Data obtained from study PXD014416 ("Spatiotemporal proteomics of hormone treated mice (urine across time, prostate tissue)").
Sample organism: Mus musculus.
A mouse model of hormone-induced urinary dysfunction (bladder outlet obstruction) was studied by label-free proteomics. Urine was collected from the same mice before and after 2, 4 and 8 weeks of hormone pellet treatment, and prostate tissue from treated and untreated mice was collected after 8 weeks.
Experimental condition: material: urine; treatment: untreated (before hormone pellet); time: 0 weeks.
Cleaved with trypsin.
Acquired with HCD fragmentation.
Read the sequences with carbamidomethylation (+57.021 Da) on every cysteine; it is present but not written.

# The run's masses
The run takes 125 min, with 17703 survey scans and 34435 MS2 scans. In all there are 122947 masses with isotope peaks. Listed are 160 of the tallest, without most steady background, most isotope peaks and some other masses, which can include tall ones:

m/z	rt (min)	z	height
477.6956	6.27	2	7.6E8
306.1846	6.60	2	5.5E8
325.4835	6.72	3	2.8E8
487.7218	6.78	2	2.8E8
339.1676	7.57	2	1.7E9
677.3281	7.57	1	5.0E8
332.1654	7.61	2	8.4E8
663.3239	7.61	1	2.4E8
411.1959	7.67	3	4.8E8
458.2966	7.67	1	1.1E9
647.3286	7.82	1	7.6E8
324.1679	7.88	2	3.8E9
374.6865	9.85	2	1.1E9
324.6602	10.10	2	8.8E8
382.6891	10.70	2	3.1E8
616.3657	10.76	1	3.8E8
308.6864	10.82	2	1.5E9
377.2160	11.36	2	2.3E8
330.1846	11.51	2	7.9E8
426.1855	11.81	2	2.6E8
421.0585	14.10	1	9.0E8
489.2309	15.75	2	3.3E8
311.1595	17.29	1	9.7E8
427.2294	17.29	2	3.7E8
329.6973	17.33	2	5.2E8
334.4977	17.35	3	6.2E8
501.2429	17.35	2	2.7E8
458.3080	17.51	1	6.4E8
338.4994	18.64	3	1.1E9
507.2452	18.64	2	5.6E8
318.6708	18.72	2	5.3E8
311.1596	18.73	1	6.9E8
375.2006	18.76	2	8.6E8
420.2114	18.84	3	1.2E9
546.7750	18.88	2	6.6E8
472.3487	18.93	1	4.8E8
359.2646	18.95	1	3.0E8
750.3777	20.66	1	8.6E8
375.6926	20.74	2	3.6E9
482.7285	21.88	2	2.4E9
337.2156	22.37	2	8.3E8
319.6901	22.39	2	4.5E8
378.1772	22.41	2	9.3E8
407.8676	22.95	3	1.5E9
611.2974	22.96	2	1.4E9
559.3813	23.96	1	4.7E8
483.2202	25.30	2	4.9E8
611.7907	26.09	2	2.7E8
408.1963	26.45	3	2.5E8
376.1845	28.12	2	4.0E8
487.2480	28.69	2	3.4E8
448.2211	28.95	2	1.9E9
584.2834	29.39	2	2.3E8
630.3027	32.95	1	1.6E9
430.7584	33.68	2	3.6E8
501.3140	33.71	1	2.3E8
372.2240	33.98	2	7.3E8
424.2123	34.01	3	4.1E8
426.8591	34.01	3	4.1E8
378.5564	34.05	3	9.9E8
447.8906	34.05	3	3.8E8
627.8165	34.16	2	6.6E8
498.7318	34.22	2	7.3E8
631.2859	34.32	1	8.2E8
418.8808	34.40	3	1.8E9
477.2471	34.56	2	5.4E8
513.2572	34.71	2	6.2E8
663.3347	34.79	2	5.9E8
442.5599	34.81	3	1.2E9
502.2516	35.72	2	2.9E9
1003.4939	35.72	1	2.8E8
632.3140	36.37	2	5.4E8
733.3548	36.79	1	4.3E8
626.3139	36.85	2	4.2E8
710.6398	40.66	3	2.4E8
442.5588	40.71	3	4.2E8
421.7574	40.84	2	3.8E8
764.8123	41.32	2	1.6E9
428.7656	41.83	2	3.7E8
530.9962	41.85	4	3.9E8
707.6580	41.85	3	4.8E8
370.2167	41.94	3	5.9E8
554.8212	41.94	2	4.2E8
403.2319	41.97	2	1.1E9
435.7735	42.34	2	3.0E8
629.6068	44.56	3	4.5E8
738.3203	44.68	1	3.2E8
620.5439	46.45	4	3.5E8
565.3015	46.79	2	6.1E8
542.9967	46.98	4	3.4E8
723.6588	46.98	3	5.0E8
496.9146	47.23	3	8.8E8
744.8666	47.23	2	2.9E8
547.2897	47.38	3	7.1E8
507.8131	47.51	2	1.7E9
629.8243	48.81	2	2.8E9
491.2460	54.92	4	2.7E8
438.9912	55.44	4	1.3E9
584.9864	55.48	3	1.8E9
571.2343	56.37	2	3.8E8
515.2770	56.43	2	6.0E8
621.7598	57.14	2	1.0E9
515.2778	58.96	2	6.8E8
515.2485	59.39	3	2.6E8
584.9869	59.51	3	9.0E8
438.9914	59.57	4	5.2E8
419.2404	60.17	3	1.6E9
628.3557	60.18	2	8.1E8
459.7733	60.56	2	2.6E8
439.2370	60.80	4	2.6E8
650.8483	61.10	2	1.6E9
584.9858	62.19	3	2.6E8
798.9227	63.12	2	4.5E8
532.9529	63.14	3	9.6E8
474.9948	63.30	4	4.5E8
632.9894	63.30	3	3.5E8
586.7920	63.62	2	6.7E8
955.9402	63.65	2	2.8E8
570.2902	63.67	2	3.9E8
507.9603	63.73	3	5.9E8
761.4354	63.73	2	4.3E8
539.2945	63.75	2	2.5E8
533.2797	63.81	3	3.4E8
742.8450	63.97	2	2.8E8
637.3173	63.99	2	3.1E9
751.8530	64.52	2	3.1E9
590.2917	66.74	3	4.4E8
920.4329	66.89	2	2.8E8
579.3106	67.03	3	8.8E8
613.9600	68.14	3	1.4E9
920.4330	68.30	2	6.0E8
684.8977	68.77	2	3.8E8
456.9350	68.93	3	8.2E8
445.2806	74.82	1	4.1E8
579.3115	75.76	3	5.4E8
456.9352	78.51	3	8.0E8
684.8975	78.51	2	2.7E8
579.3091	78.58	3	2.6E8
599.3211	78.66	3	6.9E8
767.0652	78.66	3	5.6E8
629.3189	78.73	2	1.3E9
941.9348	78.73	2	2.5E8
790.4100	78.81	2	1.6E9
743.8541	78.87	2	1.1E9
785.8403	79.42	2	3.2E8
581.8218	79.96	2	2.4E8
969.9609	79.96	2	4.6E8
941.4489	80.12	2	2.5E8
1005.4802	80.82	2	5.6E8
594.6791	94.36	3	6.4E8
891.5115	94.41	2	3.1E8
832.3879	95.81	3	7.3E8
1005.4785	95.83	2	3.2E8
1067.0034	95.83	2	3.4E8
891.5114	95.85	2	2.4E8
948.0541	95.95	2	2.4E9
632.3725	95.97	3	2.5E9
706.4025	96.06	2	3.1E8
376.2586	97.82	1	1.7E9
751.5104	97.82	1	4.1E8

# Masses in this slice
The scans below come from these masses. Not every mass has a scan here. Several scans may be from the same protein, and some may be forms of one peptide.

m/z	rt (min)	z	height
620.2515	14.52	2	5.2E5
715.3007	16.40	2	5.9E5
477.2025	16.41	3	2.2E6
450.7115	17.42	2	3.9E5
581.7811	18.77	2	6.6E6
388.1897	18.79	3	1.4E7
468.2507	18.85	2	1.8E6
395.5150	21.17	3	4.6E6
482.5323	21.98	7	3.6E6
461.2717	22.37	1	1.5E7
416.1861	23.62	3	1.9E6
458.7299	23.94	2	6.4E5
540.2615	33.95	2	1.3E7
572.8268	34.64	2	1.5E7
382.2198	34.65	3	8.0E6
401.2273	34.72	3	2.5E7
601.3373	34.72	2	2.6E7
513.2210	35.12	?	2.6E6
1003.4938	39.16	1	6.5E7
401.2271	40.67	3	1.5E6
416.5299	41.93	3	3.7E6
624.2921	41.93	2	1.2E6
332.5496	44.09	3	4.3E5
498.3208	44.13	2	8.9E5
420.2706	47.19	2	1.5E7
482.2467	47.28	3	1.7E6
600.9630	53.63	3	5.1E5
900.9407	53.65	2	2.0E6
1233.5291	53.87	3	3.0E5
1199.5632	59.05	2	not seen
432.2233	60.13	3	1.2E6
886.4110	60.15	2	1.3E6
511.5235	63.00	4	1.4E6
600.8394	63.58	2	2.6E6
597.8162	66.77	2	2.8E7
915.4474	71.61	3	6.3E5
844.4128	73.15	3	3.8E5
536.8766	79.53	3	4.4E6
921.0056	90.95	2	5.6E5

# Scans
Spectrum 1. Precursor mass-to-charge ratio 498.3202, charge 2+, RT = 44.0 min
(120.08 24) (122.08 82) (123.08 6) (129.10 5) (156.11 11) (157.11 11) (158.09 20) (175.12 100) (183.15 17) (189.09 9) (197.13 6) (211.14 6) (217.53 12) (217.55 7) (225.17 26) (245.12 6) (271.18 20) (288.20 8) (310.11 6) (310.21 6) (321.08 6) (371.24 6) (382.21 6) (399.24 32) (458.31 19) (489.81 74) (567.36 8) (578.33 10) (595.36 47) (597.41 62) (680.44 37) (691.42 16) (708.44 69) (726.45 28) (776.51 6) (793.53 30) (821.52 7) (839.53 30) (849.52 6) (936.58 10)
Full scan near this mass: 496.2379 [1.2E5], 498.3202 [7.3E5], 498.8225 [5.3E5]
Annotation: 175.12: y1 | 288.20: y2 | 597.41: y5 | 726.45: y6 | 839.53: y7 | 595.36: b5 | 708.44: b6 | 821.52: b7 | 157.11: y1-H2O | 158.09: y1-NH3 | 271.18: y2-NH3 | 382.21: b3-NH3 | 578.33: b5-NH3 | 691.42: b6-NH3 | 371.24: a3 | 567.36: a5 | 680.44: a6 | 793.53: a7 | 489.81: precursor-NH3++ | 197.13: internal-PV | 310.21: internal-PVL
Putative peptide: RIEPVLIR
Assignment confidence: firm, 99%
Could also be: none
Source protein: Serine protease inhibitor Kazal-type 1 (Spink1, P09036)

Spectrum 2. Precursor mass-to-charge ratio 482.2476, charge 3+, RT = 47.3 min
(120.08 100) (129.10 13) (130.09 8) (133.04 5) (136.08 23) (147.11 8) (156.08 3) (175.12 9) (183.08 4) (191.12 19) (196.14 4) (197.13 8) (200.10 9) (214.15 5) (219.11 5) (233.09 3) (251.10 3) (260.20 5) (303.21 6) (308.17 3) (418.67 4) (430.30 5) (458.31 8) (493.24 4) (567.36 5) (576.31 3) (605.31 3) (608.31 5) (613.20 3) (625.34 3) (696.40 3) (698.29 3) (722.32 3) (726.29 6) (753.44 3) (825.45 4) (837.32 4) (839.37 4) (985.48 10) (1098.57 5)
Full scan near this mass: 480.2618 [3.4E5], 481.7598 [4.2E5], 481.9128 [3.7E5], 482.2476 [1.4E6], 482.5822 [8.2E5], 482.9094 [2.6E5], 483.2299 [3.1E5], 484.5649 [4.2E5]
Annotation: 175.12: y1 | 458.31: y4 | 696.40: y6 | 825.45: y7 | 985.48: y8 | 493.24: y8++ | 1098.57: y9 | 219.11: b2 | 605.31: y10-NH3++ | 191.12: a2 | 200.10: internal-AQ | 308.17: internal-HGI | 120.08: imm F | 133.04: imm C(cam)
Putative peptide: FAQLCETHGILR
Assignment confidence: fair, 75%
Could also be: another sequence or form - speculative, 25%

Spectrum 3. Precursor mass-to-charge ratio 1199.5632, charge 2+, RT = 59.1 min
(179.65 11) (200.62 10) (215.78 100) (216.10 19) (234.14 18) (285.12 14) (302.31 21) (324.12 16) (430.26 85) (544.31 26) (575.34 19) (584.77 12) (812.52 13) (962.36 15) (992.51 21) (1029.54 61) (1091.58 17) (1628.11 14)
Annotation: 234.14: y2 | 430.26: y4 | 544.31: y5 | 992.51: y9 | 1091.58: y10 | 216.10: b2 | 285.12: b3-H2O | 962.36: b9-NH3
Putative peptide: QSSVSCDQSSQLVSM[+15.9949]TLNPVSK
Assignment confidence: good, 90%
Could also be: none
Source protein: Polymeric immunoglobulin receptor (Pigr, O70570)

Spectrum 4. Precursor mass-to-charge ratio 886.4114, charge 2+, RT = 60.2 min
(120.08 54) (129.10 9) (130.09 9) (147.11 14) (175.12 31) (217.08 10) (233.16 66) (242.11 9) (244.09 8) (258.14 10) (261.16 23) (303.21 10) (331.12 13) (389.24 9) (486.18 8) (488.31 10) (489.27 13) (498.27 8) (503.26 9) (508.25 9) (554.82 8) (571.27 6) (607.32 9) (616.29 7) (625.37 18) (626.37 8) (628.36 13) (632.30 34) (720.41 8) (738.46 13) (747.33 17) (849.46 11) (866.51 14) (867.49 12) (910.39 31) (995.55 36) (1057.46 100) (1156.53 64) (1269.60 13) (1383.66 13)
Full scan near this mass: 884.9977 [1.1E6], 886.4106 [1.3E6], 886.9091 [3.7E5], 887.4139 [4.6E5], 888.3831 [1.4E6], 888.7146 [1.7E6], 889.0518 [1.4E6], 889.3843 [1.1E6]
Annotation: 175.12: y1 | 503.26: y4 | 632.30: y5 | 747.33: y6 | 910.39: y7 | 1057.46: y8 | 1156.53: y9 | 1269.60: y10 | 1383.66: y11 | 616.29: b6 | 242.11: b3-H2O | 486.18: b5-NH3 | 217.08: internal-SE | 244.09: internal-EN | 331.12: internal-SEN | 120.08: imm F
Putative peptide: ATSENLVFYDENVDR
Assignment confidence: firm, 99%
Could also be: none
Source protein: Odorant-binding protein 1b (Obp1b, A2AEP0)

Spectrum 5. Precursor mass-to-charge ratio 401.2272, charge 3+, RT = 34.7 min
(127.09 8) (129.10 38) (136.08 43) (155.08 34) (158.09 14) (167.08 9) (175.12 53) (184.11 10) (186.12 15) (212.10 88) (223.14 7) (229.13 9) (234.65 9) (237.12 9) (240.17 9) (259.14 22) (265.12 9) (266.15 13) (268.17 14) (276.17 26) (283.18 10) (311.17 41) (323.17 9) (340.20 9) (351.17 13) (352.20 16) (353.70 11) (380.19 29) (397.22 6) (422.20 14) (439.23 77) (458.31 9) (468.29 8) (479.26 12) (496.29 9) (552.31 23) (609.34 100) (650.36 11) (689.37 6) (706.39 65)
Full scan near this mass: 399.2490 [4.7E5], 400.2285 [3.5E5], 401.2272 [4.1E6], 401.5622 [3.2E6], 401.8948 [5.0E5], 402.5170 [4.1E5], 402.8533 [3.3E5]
Annotation: 175.12: y1 | 276.17: y2 | 439.23: y3 | 552.31: y4 | 609.34: y5 | 706.39: y6 | 353.70: y6++ | 186.12: b2 | 283.18: b3 | 397.22: b4 | 496.29: b5 | 650.36: b7 | 158.09: y1-NH3 | 259.14: y2-NH3 | 422.20: y3-NH3 | 689.37: y6-NH3 | 266.15: b3-NH3 | 380.19: b4-NH3 | 479.26: b5-NH3 | 468.29: a5 | 127.09: internal-PG-CO | 155.08: internal-PG | 184.11: internal-PN-CO | 212.10: internal-PN | 237.12: internal-YT-CO | 265.12: internal-YT | 268.17: internal-PGI | 311.17: internal-PNV | 340.20: internal-KPN | 136.08: imm Y
Putative peptide: GKPNVPGIYTR
Assignment confidence: firm, 98%
Could also be: none
Source protein: Kallikrein-1 (Klk1, P15947)

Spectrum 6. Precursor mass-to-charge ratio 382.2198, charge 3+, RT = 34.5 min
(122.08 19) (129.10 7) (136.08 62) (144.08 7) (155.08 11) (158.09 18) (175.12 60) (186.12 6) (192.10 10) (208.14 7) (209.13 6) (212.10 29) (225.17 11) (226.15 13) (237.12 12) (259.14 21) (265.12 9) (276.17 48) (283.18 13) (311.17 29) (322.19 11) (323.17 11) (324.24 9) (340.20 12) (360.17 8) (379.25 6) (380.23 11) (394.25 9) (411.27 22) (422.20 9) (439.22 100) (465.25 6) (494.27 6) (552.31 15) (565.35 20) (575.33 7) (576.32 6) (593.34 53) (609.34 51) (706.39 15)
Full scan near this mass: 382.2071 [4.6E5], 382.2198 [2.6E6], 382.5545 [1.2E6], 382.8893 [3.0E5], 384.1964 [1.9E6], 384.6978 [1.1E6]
Compared with scan 5, the neutral mass is about 57.02 Da lighter. The peaks in common include that scan's y1, y2, y4, y5 and y6. Moved by the same mass: scan 5's b3 to 226.15 (b2 here), b4 to 340.20 (b3 here), b7 to 593.34 (b6 here).
Annotation: 175.12: y1 | 276.17: y2 | 552.31: y4 | 609.34: y5 | 706.39: y6 | 226.15: b2 | 340.20: b3 | 593.34: b6 | 158.09: y1-NH3 | 259.14: y2-NH3 | 422.20: y3-NH3 | 208.14: b2-H2O | 209.13: b2-NH3 | 322.19: b3-H2O | 323.17: b3-NH3 | 575.33: b6-H2O | 576.32: b6-NH3 | 565.35: a6 | 155.08: internal-PG | 212.10: internal-PN | 237.12: internal-YT-CO | 265.12: internal-YT | 311.17: internal-PNV | 465.25: internal-PNVPG | 136.08: imm Y
Putative peptide: KPNVPGIYTR
Assignment confidence: firm, 99%
Could also be: none
Source protein: Kallikrein-1 (Klk1, P15947)

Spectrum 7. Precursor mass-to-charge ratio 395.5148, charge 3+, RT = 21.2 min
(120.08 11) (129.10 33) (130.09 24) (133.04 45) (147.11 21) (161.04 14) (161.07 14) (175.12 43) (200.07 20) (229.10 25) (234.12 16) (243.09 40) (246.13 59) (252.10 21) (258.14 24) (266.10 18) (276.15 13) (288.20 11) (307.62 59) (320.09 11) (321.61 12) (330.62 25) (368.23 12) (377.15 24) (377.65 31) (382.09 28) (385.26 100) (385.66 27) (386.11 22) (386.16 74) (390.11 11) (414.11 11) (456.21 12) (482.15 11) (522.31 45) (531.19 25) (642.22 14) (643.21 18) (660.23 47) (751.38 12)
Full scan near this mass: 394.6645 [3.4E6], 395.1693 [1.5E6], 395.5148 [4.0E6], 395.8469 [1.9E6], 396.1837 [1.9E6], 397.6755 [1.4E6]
Annotation: 175.12: y1 | 288.20: y2 | 385.26: y3 | 522.31: y4 | 751.38: y6 | 456.21: y7++ | 368.23: y3-NH3 | 133.04: a1 | 246.13: a2 | 390.11: internal-CND
Putative peptide: CLCNDHPIR
Assignment confidence: firm, 99%
Could also be: none
Source protein: Prolactin-inducible protein homolog (Pip, P02816)

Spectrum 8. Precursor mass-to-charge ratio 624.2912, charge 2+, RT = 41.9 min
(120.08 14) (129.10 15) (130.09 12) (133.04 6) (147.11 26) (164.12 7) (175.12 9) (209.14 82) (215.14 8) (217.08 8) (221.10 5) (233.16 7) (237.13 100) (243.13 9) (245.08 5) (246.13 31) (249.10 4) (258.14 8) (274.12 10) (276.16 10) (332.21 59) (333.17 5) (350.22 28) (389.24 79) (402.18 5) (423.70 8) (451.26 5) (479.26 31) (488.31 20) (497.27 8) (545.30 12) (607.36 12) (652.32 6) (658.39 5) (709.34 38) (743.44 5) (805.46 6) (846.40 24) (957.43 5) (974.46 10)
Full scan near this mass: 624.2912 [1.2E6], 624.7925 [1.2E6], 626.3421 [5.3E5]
Annotation: 175.12: y1 | 652.32: y5 | 709.34: y6 | 846.40: y7 | 423.70: y7++ | 974.46: y8 | 274.12: b2 | 402.18: b3 | 957.43: y8-NH3 | 133.04: a1 | 246.13: a2 | 120.08: imm F
Putative peptide: CLQHGGFCLR
Assignment confidence: firm, 99%
Could also be: none
Source protein: Beta-defensin 1 (Defb1, P56386)

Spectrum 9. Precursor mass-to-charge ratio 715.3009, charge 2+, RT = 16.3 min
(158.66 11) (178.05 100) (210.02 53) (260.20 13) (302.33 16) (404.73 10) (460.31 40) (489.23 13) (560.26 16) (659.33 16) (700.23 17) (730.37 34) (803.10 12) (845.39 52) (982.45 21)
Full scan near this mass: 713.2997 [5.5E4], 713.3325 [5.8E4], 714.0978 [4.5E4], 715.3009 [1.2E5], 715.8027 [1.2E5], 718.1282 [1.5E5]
Annotation: 489.23: y4 | 560.26: y5 | 659.33: y6 | 730.37: y7 | 845.39: y8 | 982.45: y9 | 700.23: b6
Putative peptide: EASCHDAVAGCPR
Assignment confidence: firm, 99%
Could also be: none
Source protein: Serine protease inhibitor Kazal-type 1 (Spink1, P09036)

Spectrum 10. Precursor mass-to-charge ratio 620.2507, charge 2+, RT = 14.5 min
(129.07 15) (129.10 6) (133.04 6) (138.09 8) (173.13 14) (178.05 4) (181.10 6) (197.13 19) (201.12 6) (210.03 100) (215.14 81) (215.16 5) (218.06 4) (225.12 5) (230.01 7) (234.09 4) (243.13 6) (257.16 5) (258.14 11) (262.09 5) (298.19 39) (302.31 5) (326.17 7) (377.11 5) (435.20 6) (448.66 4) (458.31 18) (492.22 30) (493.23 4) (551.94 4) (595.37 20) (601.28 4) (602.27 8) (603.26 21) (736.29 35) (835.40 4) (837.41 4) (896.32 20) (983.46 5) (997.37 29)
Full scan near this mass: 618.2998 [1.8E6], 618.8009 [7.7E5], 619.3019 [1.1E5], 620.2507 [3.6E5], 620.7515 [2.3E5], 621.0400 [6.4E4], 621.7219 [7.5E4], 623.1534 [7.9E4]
Annotation: 435.20: y3 | 492.22: y4 | 736.29: y6 | 896.32: y7 | 448.66: y7++ | 997.37: y8 | 243.13: b2 | 129.10: y1-H2O | 257.16: y2-H2O | 258.14: y2-NH3 | 225.12: b2-H2O | 326.17: b3-H2O | 215.14: a2 | 218.06: internal-GC | 234.09: internal-TC-CO | 262.09: internal-TC | 377.11: internal-TCD | 133.04: imm C(cam)
Putative peptide: EITCDEGCQK
Assignment confidence: firm, 99%
Could also be: none
Source protein: Odorant-binding protein 1b (Obp1b, A2AEP0)

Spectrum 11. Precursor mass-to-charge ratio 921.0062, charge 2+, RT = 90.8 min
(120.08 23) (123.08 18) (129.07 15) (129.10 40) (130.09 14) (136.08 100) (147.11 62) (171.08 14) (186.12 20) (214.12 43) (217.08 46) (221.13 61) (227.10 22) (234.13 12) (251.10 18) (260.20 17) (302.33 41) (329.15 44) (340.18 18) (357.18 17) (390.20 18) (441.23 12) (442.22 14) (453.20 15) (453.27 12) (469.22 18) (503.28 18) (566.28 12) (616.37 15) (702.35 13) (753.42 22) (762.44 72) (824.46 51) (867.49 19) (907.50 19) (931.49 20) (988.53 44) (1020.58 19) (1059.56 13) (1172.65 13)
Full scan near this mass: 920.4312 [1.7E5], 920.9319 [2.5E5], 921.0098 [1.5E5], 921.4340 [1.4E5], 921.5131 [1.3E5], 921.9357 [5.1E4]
Annotation: 147.11: y1 | 762.44: y6 | 988.53: y8 | 1059.56: y9 | 1172.65: y10 | 214.12: b2 | 329.15: b3 | 442.22: b4 | 129.10: y1-H2O | 130.09: y1-NH3 | 186.12: a2 | 227.10: internal-PE | 340.18: internal-PEL | 357.18: internal-DLQ | 453.20: internal-PEPE | 453.27: internal-PELL | 566.28: internal-PEPEL | 136.08: imm Y
Putative peptide: NVDLQVLAPEPELLYK
Assignment confidence: firm, 98%
Could also be: none
Source protein: Polymeric immunoglobulin receptor (Pigr, O70570)

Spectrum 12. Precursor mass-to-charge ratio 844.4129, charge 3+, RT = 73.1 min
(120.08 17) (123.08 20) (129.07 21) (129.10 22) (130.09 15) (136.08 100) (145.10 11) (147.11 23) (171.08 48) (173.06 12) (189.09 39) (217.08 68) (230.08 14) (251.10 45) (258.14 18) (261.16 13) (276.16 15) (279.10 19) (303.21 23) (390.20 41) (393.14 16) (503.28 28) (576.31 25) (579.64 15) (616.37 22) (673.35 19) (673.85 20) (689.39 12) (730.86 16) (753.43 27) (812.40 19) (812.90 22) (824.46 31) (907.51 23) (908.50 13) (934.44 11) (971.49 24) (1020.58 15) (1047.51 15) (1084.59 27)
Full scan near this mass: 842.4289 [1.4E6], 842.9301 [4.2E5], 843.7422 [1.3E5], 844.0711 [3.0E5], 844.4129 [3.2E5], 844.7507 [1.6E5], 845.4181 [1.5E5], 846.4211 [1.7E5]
Annotation: nothing assigned
Putative peptide: no reliable match

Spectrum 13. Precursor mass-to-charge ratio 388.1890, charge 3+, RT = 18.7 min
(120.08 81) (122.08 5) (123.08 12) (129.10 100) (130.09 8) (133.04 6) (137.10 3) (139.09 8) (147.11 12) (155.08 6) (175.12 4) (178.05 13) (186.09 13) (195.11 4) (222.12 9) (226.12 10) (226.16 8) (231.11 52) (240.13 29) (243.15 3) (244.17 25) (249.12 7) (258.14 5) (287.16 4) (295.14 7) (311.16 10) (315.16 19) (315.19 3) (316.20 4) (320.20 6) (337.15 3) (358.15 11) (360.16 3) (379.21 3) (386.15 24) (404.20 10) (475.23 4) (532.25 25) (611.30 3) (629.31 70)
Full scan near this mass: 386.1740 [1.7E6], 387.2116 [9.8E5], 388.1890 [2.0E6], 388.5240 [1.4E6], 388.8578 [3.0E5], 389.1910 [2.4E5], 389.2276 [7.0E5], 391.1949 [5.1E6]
Annotation: 147.11: y1 | 244.17: y2 | 404.20: y3 | 475.23: y4 | 532.25: y5 | 629.31: y6 | 315.16: y6++ | 379.21: y7++ | 129.10: y1-H2O | 130.09: y1-NH3 | 226.16: y2-H2O | 249.12: a2 | 155.08: internal-PG | 226.12: internal-PGA | 240.13: internal-EK-H2O | 258.14: internal-EK | 386.15: internal-PGAC | 120.08: imm F | 133.04: imm C(cam)
Putative peptide: EFEKPGACPK
Assignment confidence: firm, 99%
Could also be: none
Source protein: Activated macrophage/microglia WAP domain protein (Wfdc17, Q5SSJ1)

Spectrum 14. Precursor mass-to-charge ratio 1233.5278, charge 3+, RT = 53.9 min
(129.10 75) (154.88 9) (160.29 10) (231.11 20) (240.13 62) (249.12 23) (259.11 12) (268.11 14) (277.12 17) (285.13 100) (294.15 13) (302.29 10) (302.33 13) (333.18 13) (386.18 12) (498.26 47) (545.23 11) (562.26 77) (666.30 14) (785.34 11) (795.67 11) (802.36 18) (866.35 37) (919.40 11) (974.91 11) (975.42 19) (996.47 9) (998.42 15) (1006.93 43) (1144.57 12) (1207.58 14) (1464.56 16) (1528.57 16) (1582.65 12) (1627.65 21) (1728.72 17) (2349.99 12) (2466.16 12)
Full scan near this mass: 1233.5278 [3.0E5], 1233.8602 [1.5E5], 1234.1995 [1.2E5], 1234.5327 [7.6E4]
Annotation: 562.26: y5 | 866.35: y8 | 1528.57: y14 | 1582.65: y30++ | 277.12: b2 | 919.40: b8 | 1144.57: b10 | 129.10: y1-H2O | 545.23: y5-NH3 | 259.11: b2-H2O | 998.42: b9-H2O | 249.12: a2 | 386.18: internal-CPK
Putative peptide: EFEKPGACPKPSPESVGICVDQCSGDGSCP[+15.9949]GNMK at M+1
Assignment confidence: speculative, 35%
Could also be: EFEKPGACPKPSPESVGICVDQCSGDGSCPGNM[+15.9949]K at M+1 - speculative, 25%; another sequence or form - tentative, 40%
The peaks do not settle the modification site.
Source protein: Activated macrophage/microglia WAP domain protein (Wfdc17, Q5SSJ1), if the peptide is right

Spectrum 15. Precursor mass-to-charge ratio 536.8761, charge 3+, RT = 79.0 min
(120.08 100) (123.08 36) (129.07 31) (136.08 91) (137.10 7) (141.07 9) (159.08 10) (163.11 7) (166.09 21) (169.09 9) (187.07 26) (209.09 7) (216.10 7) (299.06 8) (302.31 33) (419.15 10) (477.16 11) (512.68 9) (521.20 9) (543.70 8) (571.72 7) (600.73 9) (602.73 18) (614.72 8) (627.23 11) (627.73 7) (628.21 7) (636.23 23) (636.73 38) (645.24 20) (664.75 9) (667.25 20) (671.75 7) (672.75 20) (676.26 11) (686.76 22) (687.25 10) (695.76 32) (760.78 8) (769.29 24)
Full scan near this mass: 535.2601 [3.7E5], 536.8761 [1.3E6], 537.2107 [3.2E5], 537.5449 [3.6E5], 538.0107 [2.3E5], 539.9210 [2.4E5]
Annotation: nothing assigned
Putative peptide: unassigned

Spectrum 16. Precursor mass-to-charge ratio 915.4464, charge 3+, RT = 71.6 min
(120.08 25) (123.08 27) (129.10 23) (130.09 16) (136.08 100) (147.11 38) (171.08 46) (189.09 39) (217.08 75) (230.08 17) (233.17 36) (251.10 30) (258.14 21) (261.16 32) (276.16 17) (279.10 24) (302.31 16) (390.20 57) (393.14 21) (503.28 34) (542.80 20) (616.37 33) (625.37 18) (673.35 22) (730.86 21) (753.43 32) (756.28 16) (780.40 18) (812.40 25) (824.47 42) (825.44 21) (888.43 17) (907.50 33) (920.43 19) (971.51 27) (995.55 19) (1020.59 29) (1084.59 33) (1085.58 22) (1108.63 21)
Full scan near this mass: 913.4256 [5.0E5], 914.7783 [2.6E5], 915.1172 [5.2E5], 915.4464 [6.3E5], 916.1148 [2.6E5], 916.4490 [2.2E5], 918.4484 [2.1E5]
Annotation: nothing assigned
Putative peptide: no confident match

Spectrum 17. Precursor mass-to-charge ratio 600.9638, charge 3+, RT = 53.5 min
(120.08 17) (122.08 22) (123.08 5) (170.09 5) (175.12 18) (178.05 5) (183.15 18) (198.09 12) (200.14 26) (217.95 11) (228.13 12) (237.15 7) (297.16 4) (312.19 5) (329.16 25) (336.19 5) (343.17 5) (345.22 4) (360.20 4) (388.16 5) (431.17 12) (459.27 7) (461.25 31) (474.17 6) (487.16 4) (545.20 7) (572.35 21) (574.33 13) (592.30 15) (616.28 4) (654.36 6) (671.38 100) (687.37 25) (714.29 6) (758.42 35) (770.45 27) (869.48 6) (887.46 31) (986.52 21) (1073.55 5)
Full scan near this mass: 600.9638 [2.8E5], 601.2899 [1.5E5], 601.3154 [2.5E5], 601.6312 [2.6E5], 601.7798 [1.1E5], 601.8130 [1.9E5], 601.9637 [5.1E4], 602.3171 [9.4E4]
Annotation: 175.12: y1 | 360.20: y3 | 461.25: y4 | 574.33: y5 | 671.38: y6 | 336.19: y6++ | 770.45: y7 | 228.13: b2 | 388.16: b3 | 714.29: b6 | 343.17: y3-NH3 | 654.36: y6-NH3 | 200.14: a2 | 312.19: internal-PIT | 474.17: internal-PNDM[+15.9949] | 487.16: internal-CPND | 545.20: internal-PNDM[+15.9949]A
Putative peptide: NICPNDM[+15.9949]AVVPITANR
Assignment confidence: firm, 99%
Could also be: none
Source protein: Prolactin-inducible protein homolog (Pip, P02816)

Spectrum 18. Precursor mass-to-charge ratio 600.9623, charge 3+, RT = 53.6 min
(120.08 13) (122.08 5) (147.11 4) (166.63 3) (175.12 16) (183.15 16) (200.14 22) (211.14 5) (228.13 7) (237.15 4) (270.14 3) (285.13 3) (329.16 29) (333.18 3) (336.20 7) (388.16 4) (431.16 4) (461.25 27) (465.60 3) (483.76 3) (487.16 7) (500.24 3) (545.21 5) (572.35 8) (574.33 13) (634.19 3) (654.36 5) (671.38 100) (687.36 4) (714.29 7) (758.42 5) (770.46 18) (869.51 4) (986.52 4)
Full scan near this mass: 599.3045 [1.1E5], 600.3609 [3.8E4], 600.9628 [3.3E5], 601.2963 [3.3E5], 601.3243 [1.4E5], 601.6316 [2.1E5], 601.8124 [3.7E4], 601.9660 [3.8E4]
The same precursor as scan 17 and at about the same time. Recurring here: that scan's b3, b6, y1, y4, y5, y6, y6++ and y7.
Annotation: 175.12: y1 | 461.25: y4 | 574.33: y5 | 671.38: y6 | 336.20: y6++ | 770.46: y7 | 869.51: y8 | 228.13: b2 | 388.16: b3 | 714.29: b6 | 654.36: y6-NH3 | 200.14: a2 | 183.15: internal-PI-CO | 211.14: internal-PI | 487.16: internal-CPND | 545.21: internal-PNDM[+15.9949]A
Putative peptide: NICPNDM[+15.9949]AVVPITANR
Assignment confidence: firm, 99%
Could also be: none
Source protein: Prolactin-inducible protein homolog (Pip, P02816)

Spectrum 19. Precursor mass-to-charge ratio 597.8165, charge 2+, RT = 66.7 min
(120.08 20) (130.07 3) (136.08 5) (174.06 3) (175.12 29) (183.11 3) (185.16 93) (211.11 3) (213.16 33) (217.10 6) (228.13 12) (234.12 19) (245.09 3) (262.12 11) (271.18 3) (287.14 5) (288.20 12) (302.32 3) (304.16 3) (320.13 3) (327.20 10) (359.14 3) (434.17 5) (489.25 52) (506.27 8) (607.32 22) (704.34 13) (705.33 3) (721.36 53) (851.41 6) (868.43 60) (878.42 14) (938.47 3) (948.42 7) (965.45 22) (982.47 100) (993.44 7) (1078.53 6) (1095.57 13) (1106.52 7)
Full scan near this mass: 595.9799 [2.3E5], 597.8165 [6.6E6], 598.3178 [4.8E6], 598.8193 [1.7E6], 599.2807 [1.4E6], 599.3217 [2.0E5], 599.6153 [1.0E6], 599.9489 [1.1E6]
Annotation: 175.12: y1 | 288.20: y2 | 506.27: y3 | 607.32: y4 | 304.16: y4++ | 721.36: y5 | 868.43: y6 | 982.47: y7 | 1095.57: y8 | 213.16: b2 | 327.20: b3 | 271.18: y2-NH3 | 489.25: y3-NH3 | 704.34: y5-NH3 | 851.41: y6-NH3 | 965.45: y7-NH3 | 1078.53: y8-NH3 | 185.16: a2 | 228.13: internal-LN | 234.12: internal-NF-CO | 262.12: internal-NF | 320.13: internal-TW[+31.9898] | 434.17: internal-NTW[+31.9898] | 120.08: imm F
Putative peptide: VLNFNTW[+31.9898]IR
Assignment confidence: good, 90%
Could also be: none
Source protein: Kallikrein-1 (Klk1, P15947)

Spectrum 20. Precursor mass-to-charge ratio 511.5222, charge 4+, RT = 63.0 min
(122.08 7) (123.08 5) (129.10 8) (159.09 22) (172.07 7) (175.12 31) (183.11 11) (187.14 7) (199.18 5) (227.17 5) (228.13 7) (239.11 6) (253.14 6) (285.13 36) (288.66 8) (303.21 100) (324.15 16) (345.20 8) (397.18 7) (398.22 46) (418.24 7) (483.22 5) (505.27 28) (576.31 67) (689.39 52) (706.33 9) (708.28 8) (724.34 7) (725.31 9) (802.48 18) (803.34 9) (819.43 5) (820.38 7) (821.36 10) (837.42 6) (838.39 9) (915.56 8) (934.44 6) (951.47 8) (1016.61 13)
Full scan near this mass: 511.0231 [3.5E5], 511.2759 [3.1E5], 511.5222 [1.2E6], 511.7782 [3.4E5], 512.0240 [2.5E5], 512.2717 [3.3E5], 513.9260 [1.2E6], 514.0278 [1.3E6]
Annotation: nothing assigned
Putative peptide: unassigned

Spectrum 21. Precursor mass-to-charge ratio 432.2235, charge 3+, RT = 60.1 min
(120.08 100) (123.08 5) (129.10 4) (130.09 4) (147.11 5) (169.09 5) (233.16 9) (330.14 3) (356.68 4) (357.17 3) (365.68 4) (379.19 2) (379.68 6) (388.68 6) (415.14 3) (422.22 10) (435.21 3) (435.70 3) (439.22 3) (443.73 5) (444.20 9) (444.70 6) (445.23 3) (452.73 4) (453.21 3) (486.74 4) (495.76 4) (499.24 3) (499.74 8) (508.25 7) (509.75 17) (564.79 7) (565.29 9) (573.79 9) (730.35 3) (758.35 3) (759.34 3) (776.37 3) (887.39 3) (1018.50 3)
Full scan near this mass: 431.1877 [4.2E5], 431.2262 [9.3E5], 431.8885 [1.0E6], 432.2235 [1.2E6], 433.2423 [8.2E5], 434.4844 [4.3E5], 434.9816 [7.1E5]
Annotation: nothing assigned
Putative peptide: unidentified

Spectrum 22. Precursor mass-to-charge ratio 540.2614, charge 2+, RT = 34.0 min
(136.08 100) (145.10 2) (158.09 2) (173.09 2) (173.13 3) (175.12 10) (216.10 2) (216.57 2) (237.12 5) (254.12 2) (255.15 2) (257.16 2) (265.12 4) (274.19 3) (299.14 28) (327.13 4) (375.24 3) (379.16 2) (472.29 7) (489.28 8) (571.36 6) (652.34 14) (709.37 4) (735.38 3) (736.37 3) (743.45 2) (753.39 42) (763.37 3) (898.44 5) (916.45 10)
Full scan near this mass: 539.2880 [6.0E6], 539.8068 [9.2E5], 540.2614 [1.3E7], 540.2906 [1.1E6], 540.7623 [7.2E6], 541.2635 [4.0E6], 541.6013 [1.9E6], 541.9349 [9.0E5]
Annotation: 175.12: y1 | 274.19: y2 | 375.24: y3 | 489.28: y4 | 652.34: y5 | 753.39: y6 | 916.45: y7 | 327.13: b2 | 158.09: y1-NH3 | 257.16: y2-NH3 | 735.38: y6-H2O | 736.37: y6-NH3 | 898.44: y7-H2O | 299.14: a2 | 216.10: internal-NT | 237.12: internal-YT-CO | 265.12: internal-YT | 379.16: internal-TYN | 136.08: imm Y
Putative peptide: YYTYNTVR
Assignment confidence: firm, 99%
Could also be: none
Source protein: Prolactin-inducible protein homolog (Pip, P02816)

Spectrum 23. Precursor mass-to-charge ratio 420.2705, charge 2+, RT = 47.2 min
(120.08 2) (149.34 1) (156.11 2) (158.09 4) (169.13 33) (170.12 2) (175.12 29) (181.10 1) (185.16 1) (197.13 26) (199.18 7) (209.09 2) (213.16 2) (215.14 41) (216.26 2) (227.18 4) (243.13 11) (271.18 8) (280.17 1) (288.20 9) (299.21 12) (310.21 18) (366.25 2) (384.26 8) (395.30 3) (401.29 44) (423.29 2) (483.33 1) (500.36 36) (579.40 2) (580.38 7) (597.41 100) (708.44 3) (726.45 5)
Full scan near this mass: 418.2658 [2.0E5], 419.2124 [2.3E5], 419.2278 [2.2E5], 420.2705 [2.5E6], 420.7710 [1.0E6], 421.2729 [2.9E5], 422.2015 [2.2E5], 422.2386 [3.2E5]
Against scan 1, the neutral mass is about 156.10 Da lighter. Shared peaks include scan 1's y1, y2, y5 and y6.
Annotation: 175.12: y1 | 288.20: y2 | 401.29: y3 | 500.36: y4 | 597.41: y5 | 299.21: y5++ | 726.45: y6 | 243.13: b2 | 158.09: y1-NH3 | 271.18: y2-NH3 | 384.26: y3-NH3 | 483.33: y4-NH3 | 580.38: y5-NH3 | 708.44: y6-H2O | 215.14: a2 | 169.13: internal-PV-CO | 185.16: internal-VL-CO | 197.13: internal-PV | 199.18: internal-LI-CO | 213.16: internal-VL | 227.18: internal-LI | 310.21: internal-PVL | 423.29: internal-PVLI
Putative peptide: IEPVLIR
Assignment confidence: good, 95%
Could also be: none
Source protein: Serine protease inhibitor Kazal-type 1 (Spink1, P09036) (or a close relative)

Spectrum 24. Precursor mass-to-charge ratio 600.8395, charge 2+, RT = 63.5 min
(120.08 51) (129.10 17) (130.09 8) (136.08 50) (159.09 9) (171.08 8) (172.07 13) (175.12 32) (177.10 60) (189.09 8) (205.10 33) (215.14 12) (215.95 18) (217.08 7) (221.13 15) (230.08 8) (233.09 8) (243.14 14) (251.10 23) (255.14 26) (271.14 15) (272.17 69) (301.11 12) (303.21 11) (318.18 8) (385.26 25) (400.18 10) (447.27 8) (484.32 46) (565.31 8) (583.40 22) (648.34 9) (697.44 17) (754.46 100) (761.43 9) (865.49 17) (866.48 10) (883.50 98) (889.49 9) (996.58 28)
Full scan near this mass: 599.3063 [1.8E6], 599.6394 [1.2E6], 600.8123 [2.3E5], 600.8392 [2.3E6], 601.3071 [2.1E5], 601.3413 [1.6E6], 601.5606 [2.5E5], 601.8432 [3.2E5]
Annotation: 175.12: y1 | 272.17: y2 | 385.26: y3 | 484.32: y4 | 583.40: y5 | 697.44: y6 | 754.46: y7 | 883.50: y8 | 996.58: y9 | 205.10: b2 | 318.18: b3 | 255.14: y2-NH3 | 865.49: y8-H2O | 866.48: y8-NH3 | 177.10: a2 | 172.07: internal-GN | 215.14: internal-IE-CO | 243.14: internal-IE | 271.14: internal-GNV | 301.11: internal-EGN | 400.18: internal-EGNV | 120.08: imm F
Putative peptide: GFIEGNVVIPR
Assignment confidence: firm, 99%
Could also be: none
Source protein: CD44 antigen (Cd44, P15379)

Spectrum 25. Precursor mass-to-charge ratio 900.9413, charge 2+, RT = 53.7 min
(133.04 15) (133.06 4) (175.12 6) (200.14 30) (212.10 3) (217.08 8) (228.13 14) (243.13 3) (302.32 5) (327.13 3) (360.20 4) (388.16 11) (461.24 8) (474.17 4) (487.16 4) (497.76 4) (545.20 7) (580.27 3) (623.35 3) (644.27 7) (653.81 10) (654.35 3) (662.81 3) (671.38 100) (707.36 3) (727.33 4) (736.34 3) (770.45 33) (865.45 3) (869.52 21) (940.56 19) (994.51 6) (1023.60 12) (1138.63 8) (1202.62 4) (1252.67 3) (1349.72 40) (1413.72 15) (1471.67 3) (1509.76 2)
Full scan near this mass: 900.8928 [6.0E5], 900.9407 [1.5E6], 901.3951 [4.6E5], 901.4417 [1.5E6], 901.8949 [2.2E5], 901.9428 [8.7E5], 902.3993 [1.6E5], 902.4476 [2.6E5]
Same neutral mass as scan 17, at another charge and at about the same time. Recurring here: scan 17's b2, b3, y1, y3, y4, y6 and y7.
Annotation: 175.12: y1 | 360.20: y3 | 461.24: y4 | 671.38: y6 | 770.45: y7 | 869.52: y8 | 940.56: y9 | 1202.62: y11 | 1413.72: y13 | 707.36: y13++ | 228.13: b2 | 388.16: b3 | 654.35: y6-NH3 | 1023.60: y10-CH4SO | 1138.63: y11-CH4SO | 1252.67: y12-CH4SO | 1349.72: y13-CH4SO | 200.14: a2 | 212.10: internal-PN | 327.13: internal-PND | 474.17: internal-PNDM[+15.9949] | 487.16: internal-CPND | 545.20: internal-PNDM[+15.9949]A | 644.27: internal-PNDM[+15.9949]AV | 133.04: imm C(cam)
Putative peptide: NICPNDM[+15.9949]AVVPITANR
Assignment confidence: firm, 99%
Could also be: none
Source protein: Prolactin-inducible protein homolog (Pip, P02816)

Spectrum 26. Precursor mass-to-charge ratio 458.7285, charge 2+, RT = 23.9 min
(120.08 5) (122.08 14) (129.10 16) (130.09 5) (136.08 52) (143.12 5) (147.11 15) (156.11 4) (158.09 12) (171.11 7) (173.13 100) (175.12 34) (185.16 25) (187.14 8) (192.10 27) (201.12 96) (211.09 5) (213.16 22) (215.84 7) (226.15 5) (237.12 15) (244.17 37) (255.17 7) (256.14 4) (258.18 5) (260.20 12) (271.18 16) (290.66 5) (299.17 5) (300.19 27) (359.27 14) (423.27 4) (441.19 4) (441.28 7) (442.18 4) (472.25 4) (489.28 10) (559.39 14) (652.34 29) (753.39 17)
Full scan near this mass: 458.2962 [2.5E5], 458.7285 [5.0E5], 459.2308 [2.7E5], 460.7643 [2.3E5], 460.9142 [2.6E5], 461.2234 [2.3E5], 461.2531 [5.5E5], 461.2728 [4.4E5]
Against scan 22, the neutral mass is about 163.07 Da lighter. The peaks in common include that scan's y1, y4, y5 and y6.
Annotation: 175.12: y1 | 489.28: y4 | 652.34: y5 | 753.39: y6 | 158.09: y1-NH3 | 472.25: y4-NH3 | 237.12: a2 | 136.08: imm Y
Putative peptide: YTYNTVR
Assignment confidence: firm, 99%
Could also be: none
Source protein: Prolactin-inducible protein homolog (Pip, P02816)

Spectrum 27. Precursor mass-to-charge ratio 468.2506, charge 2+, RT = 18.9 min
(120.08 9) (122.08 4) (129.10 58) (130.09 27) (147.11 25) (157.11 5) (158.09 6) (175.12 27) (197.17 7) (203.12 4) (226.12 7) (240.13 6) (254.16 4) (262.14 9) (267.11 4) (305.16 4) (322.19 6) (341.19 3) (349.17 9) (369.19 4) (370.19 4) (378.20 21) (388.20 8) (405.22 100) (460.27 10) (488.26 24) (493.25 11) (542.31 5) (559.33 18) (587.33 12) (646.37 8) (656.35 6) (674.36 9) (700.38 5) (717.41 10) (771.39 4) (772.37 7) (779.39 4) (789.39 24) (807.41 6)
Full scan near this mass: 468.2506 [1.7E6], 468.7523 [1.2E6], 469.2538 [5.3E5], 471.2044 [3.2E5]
Annotation: 147.11: y1 | 262.14: y2 | 349.17: y3 | 779.39: y7 | 254.16: b2 | 341.19: b3 | 488.26: b4 | 587.33: b5 | 674.36: b6 | 789.39: b7 | 129.10: y1-H2O | 130.09: y1-NH3 | 656.35: b6-H2O | 772.37: b7-NH3 | 460.27: a4 | 559.33: a5 | 646.37: a6 | 120.08: imm F
Putative peptide: RPSFVSDK
Assignment confidence: firm, 99%
Could also be: none
Source protein: Carboxylesterase 1C (Ces1c, P23953)

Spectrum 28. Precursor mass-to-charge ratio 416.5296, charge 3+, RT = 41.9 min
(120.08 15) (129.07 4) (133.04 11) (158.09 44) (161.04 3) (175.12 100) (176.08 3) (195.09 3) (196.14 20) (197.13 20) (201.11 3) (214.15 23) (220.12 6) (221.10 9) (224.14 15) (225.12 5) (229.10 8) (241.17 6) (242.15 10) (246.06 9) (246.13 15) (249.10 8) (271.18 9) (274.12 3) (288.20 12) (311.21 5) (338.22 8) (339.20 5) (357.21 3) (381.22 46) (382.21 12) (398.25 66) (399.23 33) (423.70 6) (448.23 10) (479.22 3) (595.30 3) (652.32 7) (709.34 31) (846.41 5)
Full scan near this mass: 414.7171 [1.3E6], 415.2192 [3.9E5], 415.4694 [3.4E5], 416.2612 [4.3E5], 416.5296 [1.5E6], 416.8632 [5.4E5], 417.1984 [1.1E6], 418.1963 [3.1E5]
The same neutral mass as scan 8, in a different charge state and at about the same time. Recurring here: scan 8's b2, y1, y5, y6, y7 and y7++.
Annotation: 175.12: y1 | 288.20: y2 | 448.23: y3 | 595.30: y4 | 652.32: y5 | 709.34: y6 | 846.41: y7 | 423.70: y7++ | 274.12: b2 | 158.09: y1-NH3 | 271.18: y2-NH3 | 479.22: y8-NH3++ | 133.04: a1 | 246.13: a2 | 195.09: internal-HG | 214.15: internal-LQ-CO | 242.15: internal-LQ | 120.08: imm F
Putative peptide: CLQHGGFCLR
Assignment confidence: firm, 99%
Could also be: none
Source protein: Beta-defensin 1 (Defb1, P56386)

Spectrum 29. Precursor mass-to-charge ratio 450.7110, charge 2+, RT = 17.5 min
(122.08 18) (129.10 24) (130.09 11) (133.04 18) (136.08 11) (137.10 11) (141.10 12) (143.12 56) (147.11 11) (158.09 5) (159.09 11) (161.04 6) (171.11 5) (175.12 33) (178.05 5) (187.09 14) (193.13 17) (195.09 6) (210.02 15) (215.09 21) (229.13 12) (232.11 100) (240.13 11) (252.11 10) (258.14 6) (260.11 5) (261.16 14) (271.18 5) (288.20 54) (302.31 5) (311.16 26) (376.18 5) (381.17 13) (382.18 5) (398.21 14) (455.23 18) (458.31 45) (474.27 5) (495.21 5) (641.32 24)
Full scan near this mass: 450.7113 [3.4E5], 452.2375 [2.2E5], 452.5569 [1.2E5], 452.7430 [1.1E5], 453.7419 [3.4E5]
Annotation: 147.11: y1 | 261.16: y2 | 398.21: y3 | 455.23: y4 | 641.32: y5 | 260.11: b2 | 129.10: y1-H2O | 130.09: y1-NH3 | 133.04: a1 | 232.11: a2 | 381.17: internal-WGH | 495.21: internal-WGHN | 159.09: imm W
Putative peptide: CVWGHNK
Assignment confidence: firm, 98%
Could also be: none
Source protein: Peptidase inhibitor 16 (Pi16, Q9ET66)

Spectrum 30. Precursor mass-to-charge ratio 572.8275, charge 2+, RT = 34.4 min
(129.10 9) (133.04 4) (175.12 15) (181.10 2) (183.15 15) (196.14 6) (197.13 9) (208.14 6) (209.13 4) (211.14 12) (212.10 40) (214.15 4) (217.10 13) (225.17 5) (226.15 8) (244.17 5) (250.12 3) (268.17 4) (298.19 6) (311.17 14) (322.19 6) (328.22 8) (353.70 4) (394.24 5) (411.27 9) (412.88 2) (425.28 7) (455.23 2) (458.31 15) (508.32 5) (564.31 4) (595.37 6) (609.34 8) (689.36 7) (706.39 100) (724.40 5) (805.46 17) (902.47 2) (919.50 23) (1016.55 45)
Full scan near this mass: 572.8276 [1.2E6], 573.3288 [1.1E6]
Same neutral mass as scan 6, at another charge and at about the same time. Shared peaks include scan 6's b2, y1, y5 and y6.
Annotation: 175.12: y1 | 609.34: y5 | 706.39: y6 | 353.70: y6++ | 805.46: y7 | 919.50: y8 | 1016.55: y9 | 226.15: b2 | 689.36: y6-NH3 | 902.47: y8-NH3 | 208.14: b2-H2O | 209.13: b2-NH3 | 322.19: b3-H2O | 564.31: precursor-NH3++ | 197.13: internal-VP | 212.10: internal-PN | 268.17: internal-PGI | 311.17: internal-PNV
Putative peptide: KPNVPGIYTR
Assignment confidence: firm, 99%
Could also be: none
Source protein: Kallikrein-1 (Klk1, P15947)

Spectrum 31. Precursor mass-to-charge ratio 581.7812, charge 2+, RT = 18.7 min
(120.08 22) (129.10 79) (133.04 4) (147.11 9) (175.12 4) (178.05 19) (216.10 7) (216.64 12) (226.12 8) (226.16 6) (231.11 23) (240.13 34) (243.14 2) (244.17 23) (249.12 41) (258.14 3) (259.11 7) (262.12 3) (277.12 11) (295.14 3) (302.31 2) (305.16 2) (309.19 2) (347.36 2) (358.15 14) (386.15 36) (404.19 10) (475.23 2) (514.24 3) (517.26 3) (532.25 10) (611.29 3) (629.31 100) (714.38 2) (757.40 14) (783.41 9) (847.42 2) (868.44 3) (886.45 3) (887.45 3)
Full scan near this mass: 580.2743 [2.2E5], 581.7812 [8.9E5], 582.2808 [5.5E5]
The same neutral mass as scan 13, in a different charge state and at about the same time. The peaks in common include scan 13's y1, y2, y3, y4, y5 and y6.
Annotation: 147.11: y1 | 244.17: y2 | 404.19: y3 | 475.23: y4 | 532.25: y5 | 629.31: y6 | 757.40: y7 | 886.45: y8 | 517.26: y9++ | 277.12: b2 | 129.10: y1-H2O | 226.16: y2-H2O | 868.44: y8-H2O | 259.11: b2-H2O | 249.12: a2 | 226.12: internal-PGA | 240.13: internal-EK-H2O | 258.14: internal-EK | 386.15: internal-PGAC | 120.08: imm F | 133.04: imm C(cam)
Putative peptide: EFEKPGACPK
Assignment confidence: firm, 99%
Could also be: none
Source protein: Activated macrophage/microglia WAP domain protein (Wfdc17, Q5SSJ1)

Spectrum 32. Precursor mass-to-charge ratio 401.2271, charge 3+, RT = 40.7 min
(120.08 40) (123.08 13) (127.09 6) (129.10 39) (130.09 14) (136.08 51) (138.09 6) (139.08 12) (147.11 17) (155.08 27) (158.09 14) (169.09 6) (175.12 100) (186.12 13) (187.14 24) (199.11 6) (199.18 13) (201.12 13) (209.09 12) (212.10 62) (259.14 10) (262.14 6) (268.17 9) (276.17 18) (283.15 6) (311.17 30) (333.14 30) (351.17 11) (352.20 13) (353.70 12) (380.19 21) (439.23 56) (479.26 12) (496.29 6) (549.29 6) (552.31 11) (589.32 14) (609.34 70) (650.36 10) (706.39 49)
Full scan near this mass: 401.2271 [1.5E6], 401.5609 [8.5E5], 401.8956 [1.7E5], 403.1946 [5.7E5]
The same precursor as scan 5, but 6 min later. The peaks in common include that scan's b7, y1, y2, y3, y4, y5, y6 and y6++.
Annotation: 175.12: y1 | 276.17: y2 | 439.23: y3 | 552.31: y4 | 609.34: y5 | 706.39: y6 | 353.70: y6++ | 186.12: b2 | 496.29: b5 | 650.36: b7 | 158.09: y1-NH3 | 259.14: y2-NH3 | 380.19: b4-NH3 | 479.26: b5-NH3 | 127.09: internal-PG-CO | 155.08: internal-PG | 212.10: internal-PN | 268.17: internal-PGI | 311.17: internal-PNV | 136.08: imm Y
Putative peptide: GKPNVPGIYTR
Assignment confidence: firm, 99%
Could also be: none
Source protein: Kallikrein-1 (Klk1, P15947)

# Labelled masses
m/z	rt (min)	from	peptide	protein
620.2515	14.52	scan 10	EITCDEGCQK	Obp1b
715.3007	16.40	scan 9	EASCHDAVAGCPR	Spink1
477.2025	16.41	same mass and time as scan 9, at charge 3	EASCHDAVAGCPR	Spink1
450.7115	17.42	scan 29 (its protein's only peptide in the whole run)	CVWGHNK	Pi16 (rests on one peptide)
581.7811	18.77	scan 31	EFEKPGACPK	Wfdc17
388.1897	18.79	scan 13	EFEKPGACPK	Wfdc17
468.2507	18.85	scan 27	RPSFVSDK	Ces1c
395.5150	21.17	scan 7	CLCNDHPIR	Pip
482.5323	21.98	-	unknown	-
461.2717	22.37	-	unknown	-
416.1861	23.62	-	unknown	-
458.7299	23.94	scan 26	YTYNTVR	Pip
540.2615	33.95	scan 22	YYTYNTVR	Pip
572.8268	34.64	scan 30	KPNVPGIYTR	Klk1
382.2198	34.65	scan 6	KPNVPGIYTR	Klk1
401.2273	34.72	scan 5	GKPNVPGIYTR	Klk1
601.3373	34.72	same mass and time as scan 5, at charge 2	GKPNVPGIYTR	Klk1
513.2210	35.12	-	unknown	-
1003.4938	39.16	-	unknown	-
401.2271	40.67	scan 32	GKPNVPGIYTR	Klk1
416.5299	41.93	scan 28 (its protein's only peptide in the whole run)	CLQHGGFCLR	Defb1 (rests on one peptide)
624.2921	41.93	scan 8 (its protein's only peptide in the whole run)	CLQHGGFCLR	Defb1 (rests on one peptide)
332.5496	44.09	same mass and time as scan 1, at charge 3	RIEPVLIR	Spink1
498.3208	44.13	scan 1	RIEPVLIR	Spink1
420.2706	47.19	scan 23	IEPVLIR	Spink1 (or a close relative)
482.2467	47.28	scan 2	FAQLCETHGILR (uncertain)	-
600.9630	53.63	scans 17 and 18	NICPNDM[+15.9949]AVVPITANR	Pip
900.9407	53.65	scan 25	NICPNDM[+15.9949]AVVPITANR	Pip
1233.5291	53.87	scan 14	EFEKPGACPKPSPESVGICVDQCSGDGSCP[+15.9949]GNMK at M+1 (only a guess)	Wfdc17, if the peptide is right
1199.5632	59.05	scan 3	QSSVSCDQSSQLVSM[+15.9949]TLNPVSK	Pigr
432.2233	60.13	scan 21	unknown	-
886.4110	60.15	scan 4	ATSENLVFYDENVDR	Obp1b
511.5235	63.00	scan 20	unknown	-
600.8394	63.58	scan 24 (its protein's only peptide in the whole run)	GFIEGNVVIPR	Cd44 (rests on one peptide)
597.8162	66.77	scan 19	VLNFNTW[+31.9898]IR	Klk1
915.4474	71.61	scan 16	unknown	-
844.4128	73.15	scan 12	unknown	-
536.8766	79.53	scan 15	unknown	-
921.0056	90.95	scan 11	NVDLQVLAPEPELLYK	Pigr

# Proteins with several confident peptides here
- Scans 1, 9 and 23: 3 peptides of Serine protease inhibitor Kazal-type 1 (Spink1, P09036). These scans cover residues 30-42 and 68-75 of its 80 residues. 1 of the peptides could also come from a close relative.
- Scans 3 and 11: 2 peptides of Polymeric immunoglobulin receptor (Pigr, O70570). These scans cover residues 232-247 and 517-538 of its 771 residues.
- Scans 4 and 10: 2 peptides of Odorant-binding protein 1b (Obp1b, A2AEP0). These scans cover residues 54-63 and 107-121 of its 171 residues.
- Scans 5, 6, 19, 30 and 32: 3 peptides of Kallikrein-1 (Klk1, P15947). These scans cover residues 235-254 of its 261 residues.
- Scans 7, 17, 18, 22, 25 and 26: 4 peptides of Prolactin-inducible protein homolog (Pip, P02816). These scans cover residues 89-97 and 121-144 of its 146 residues.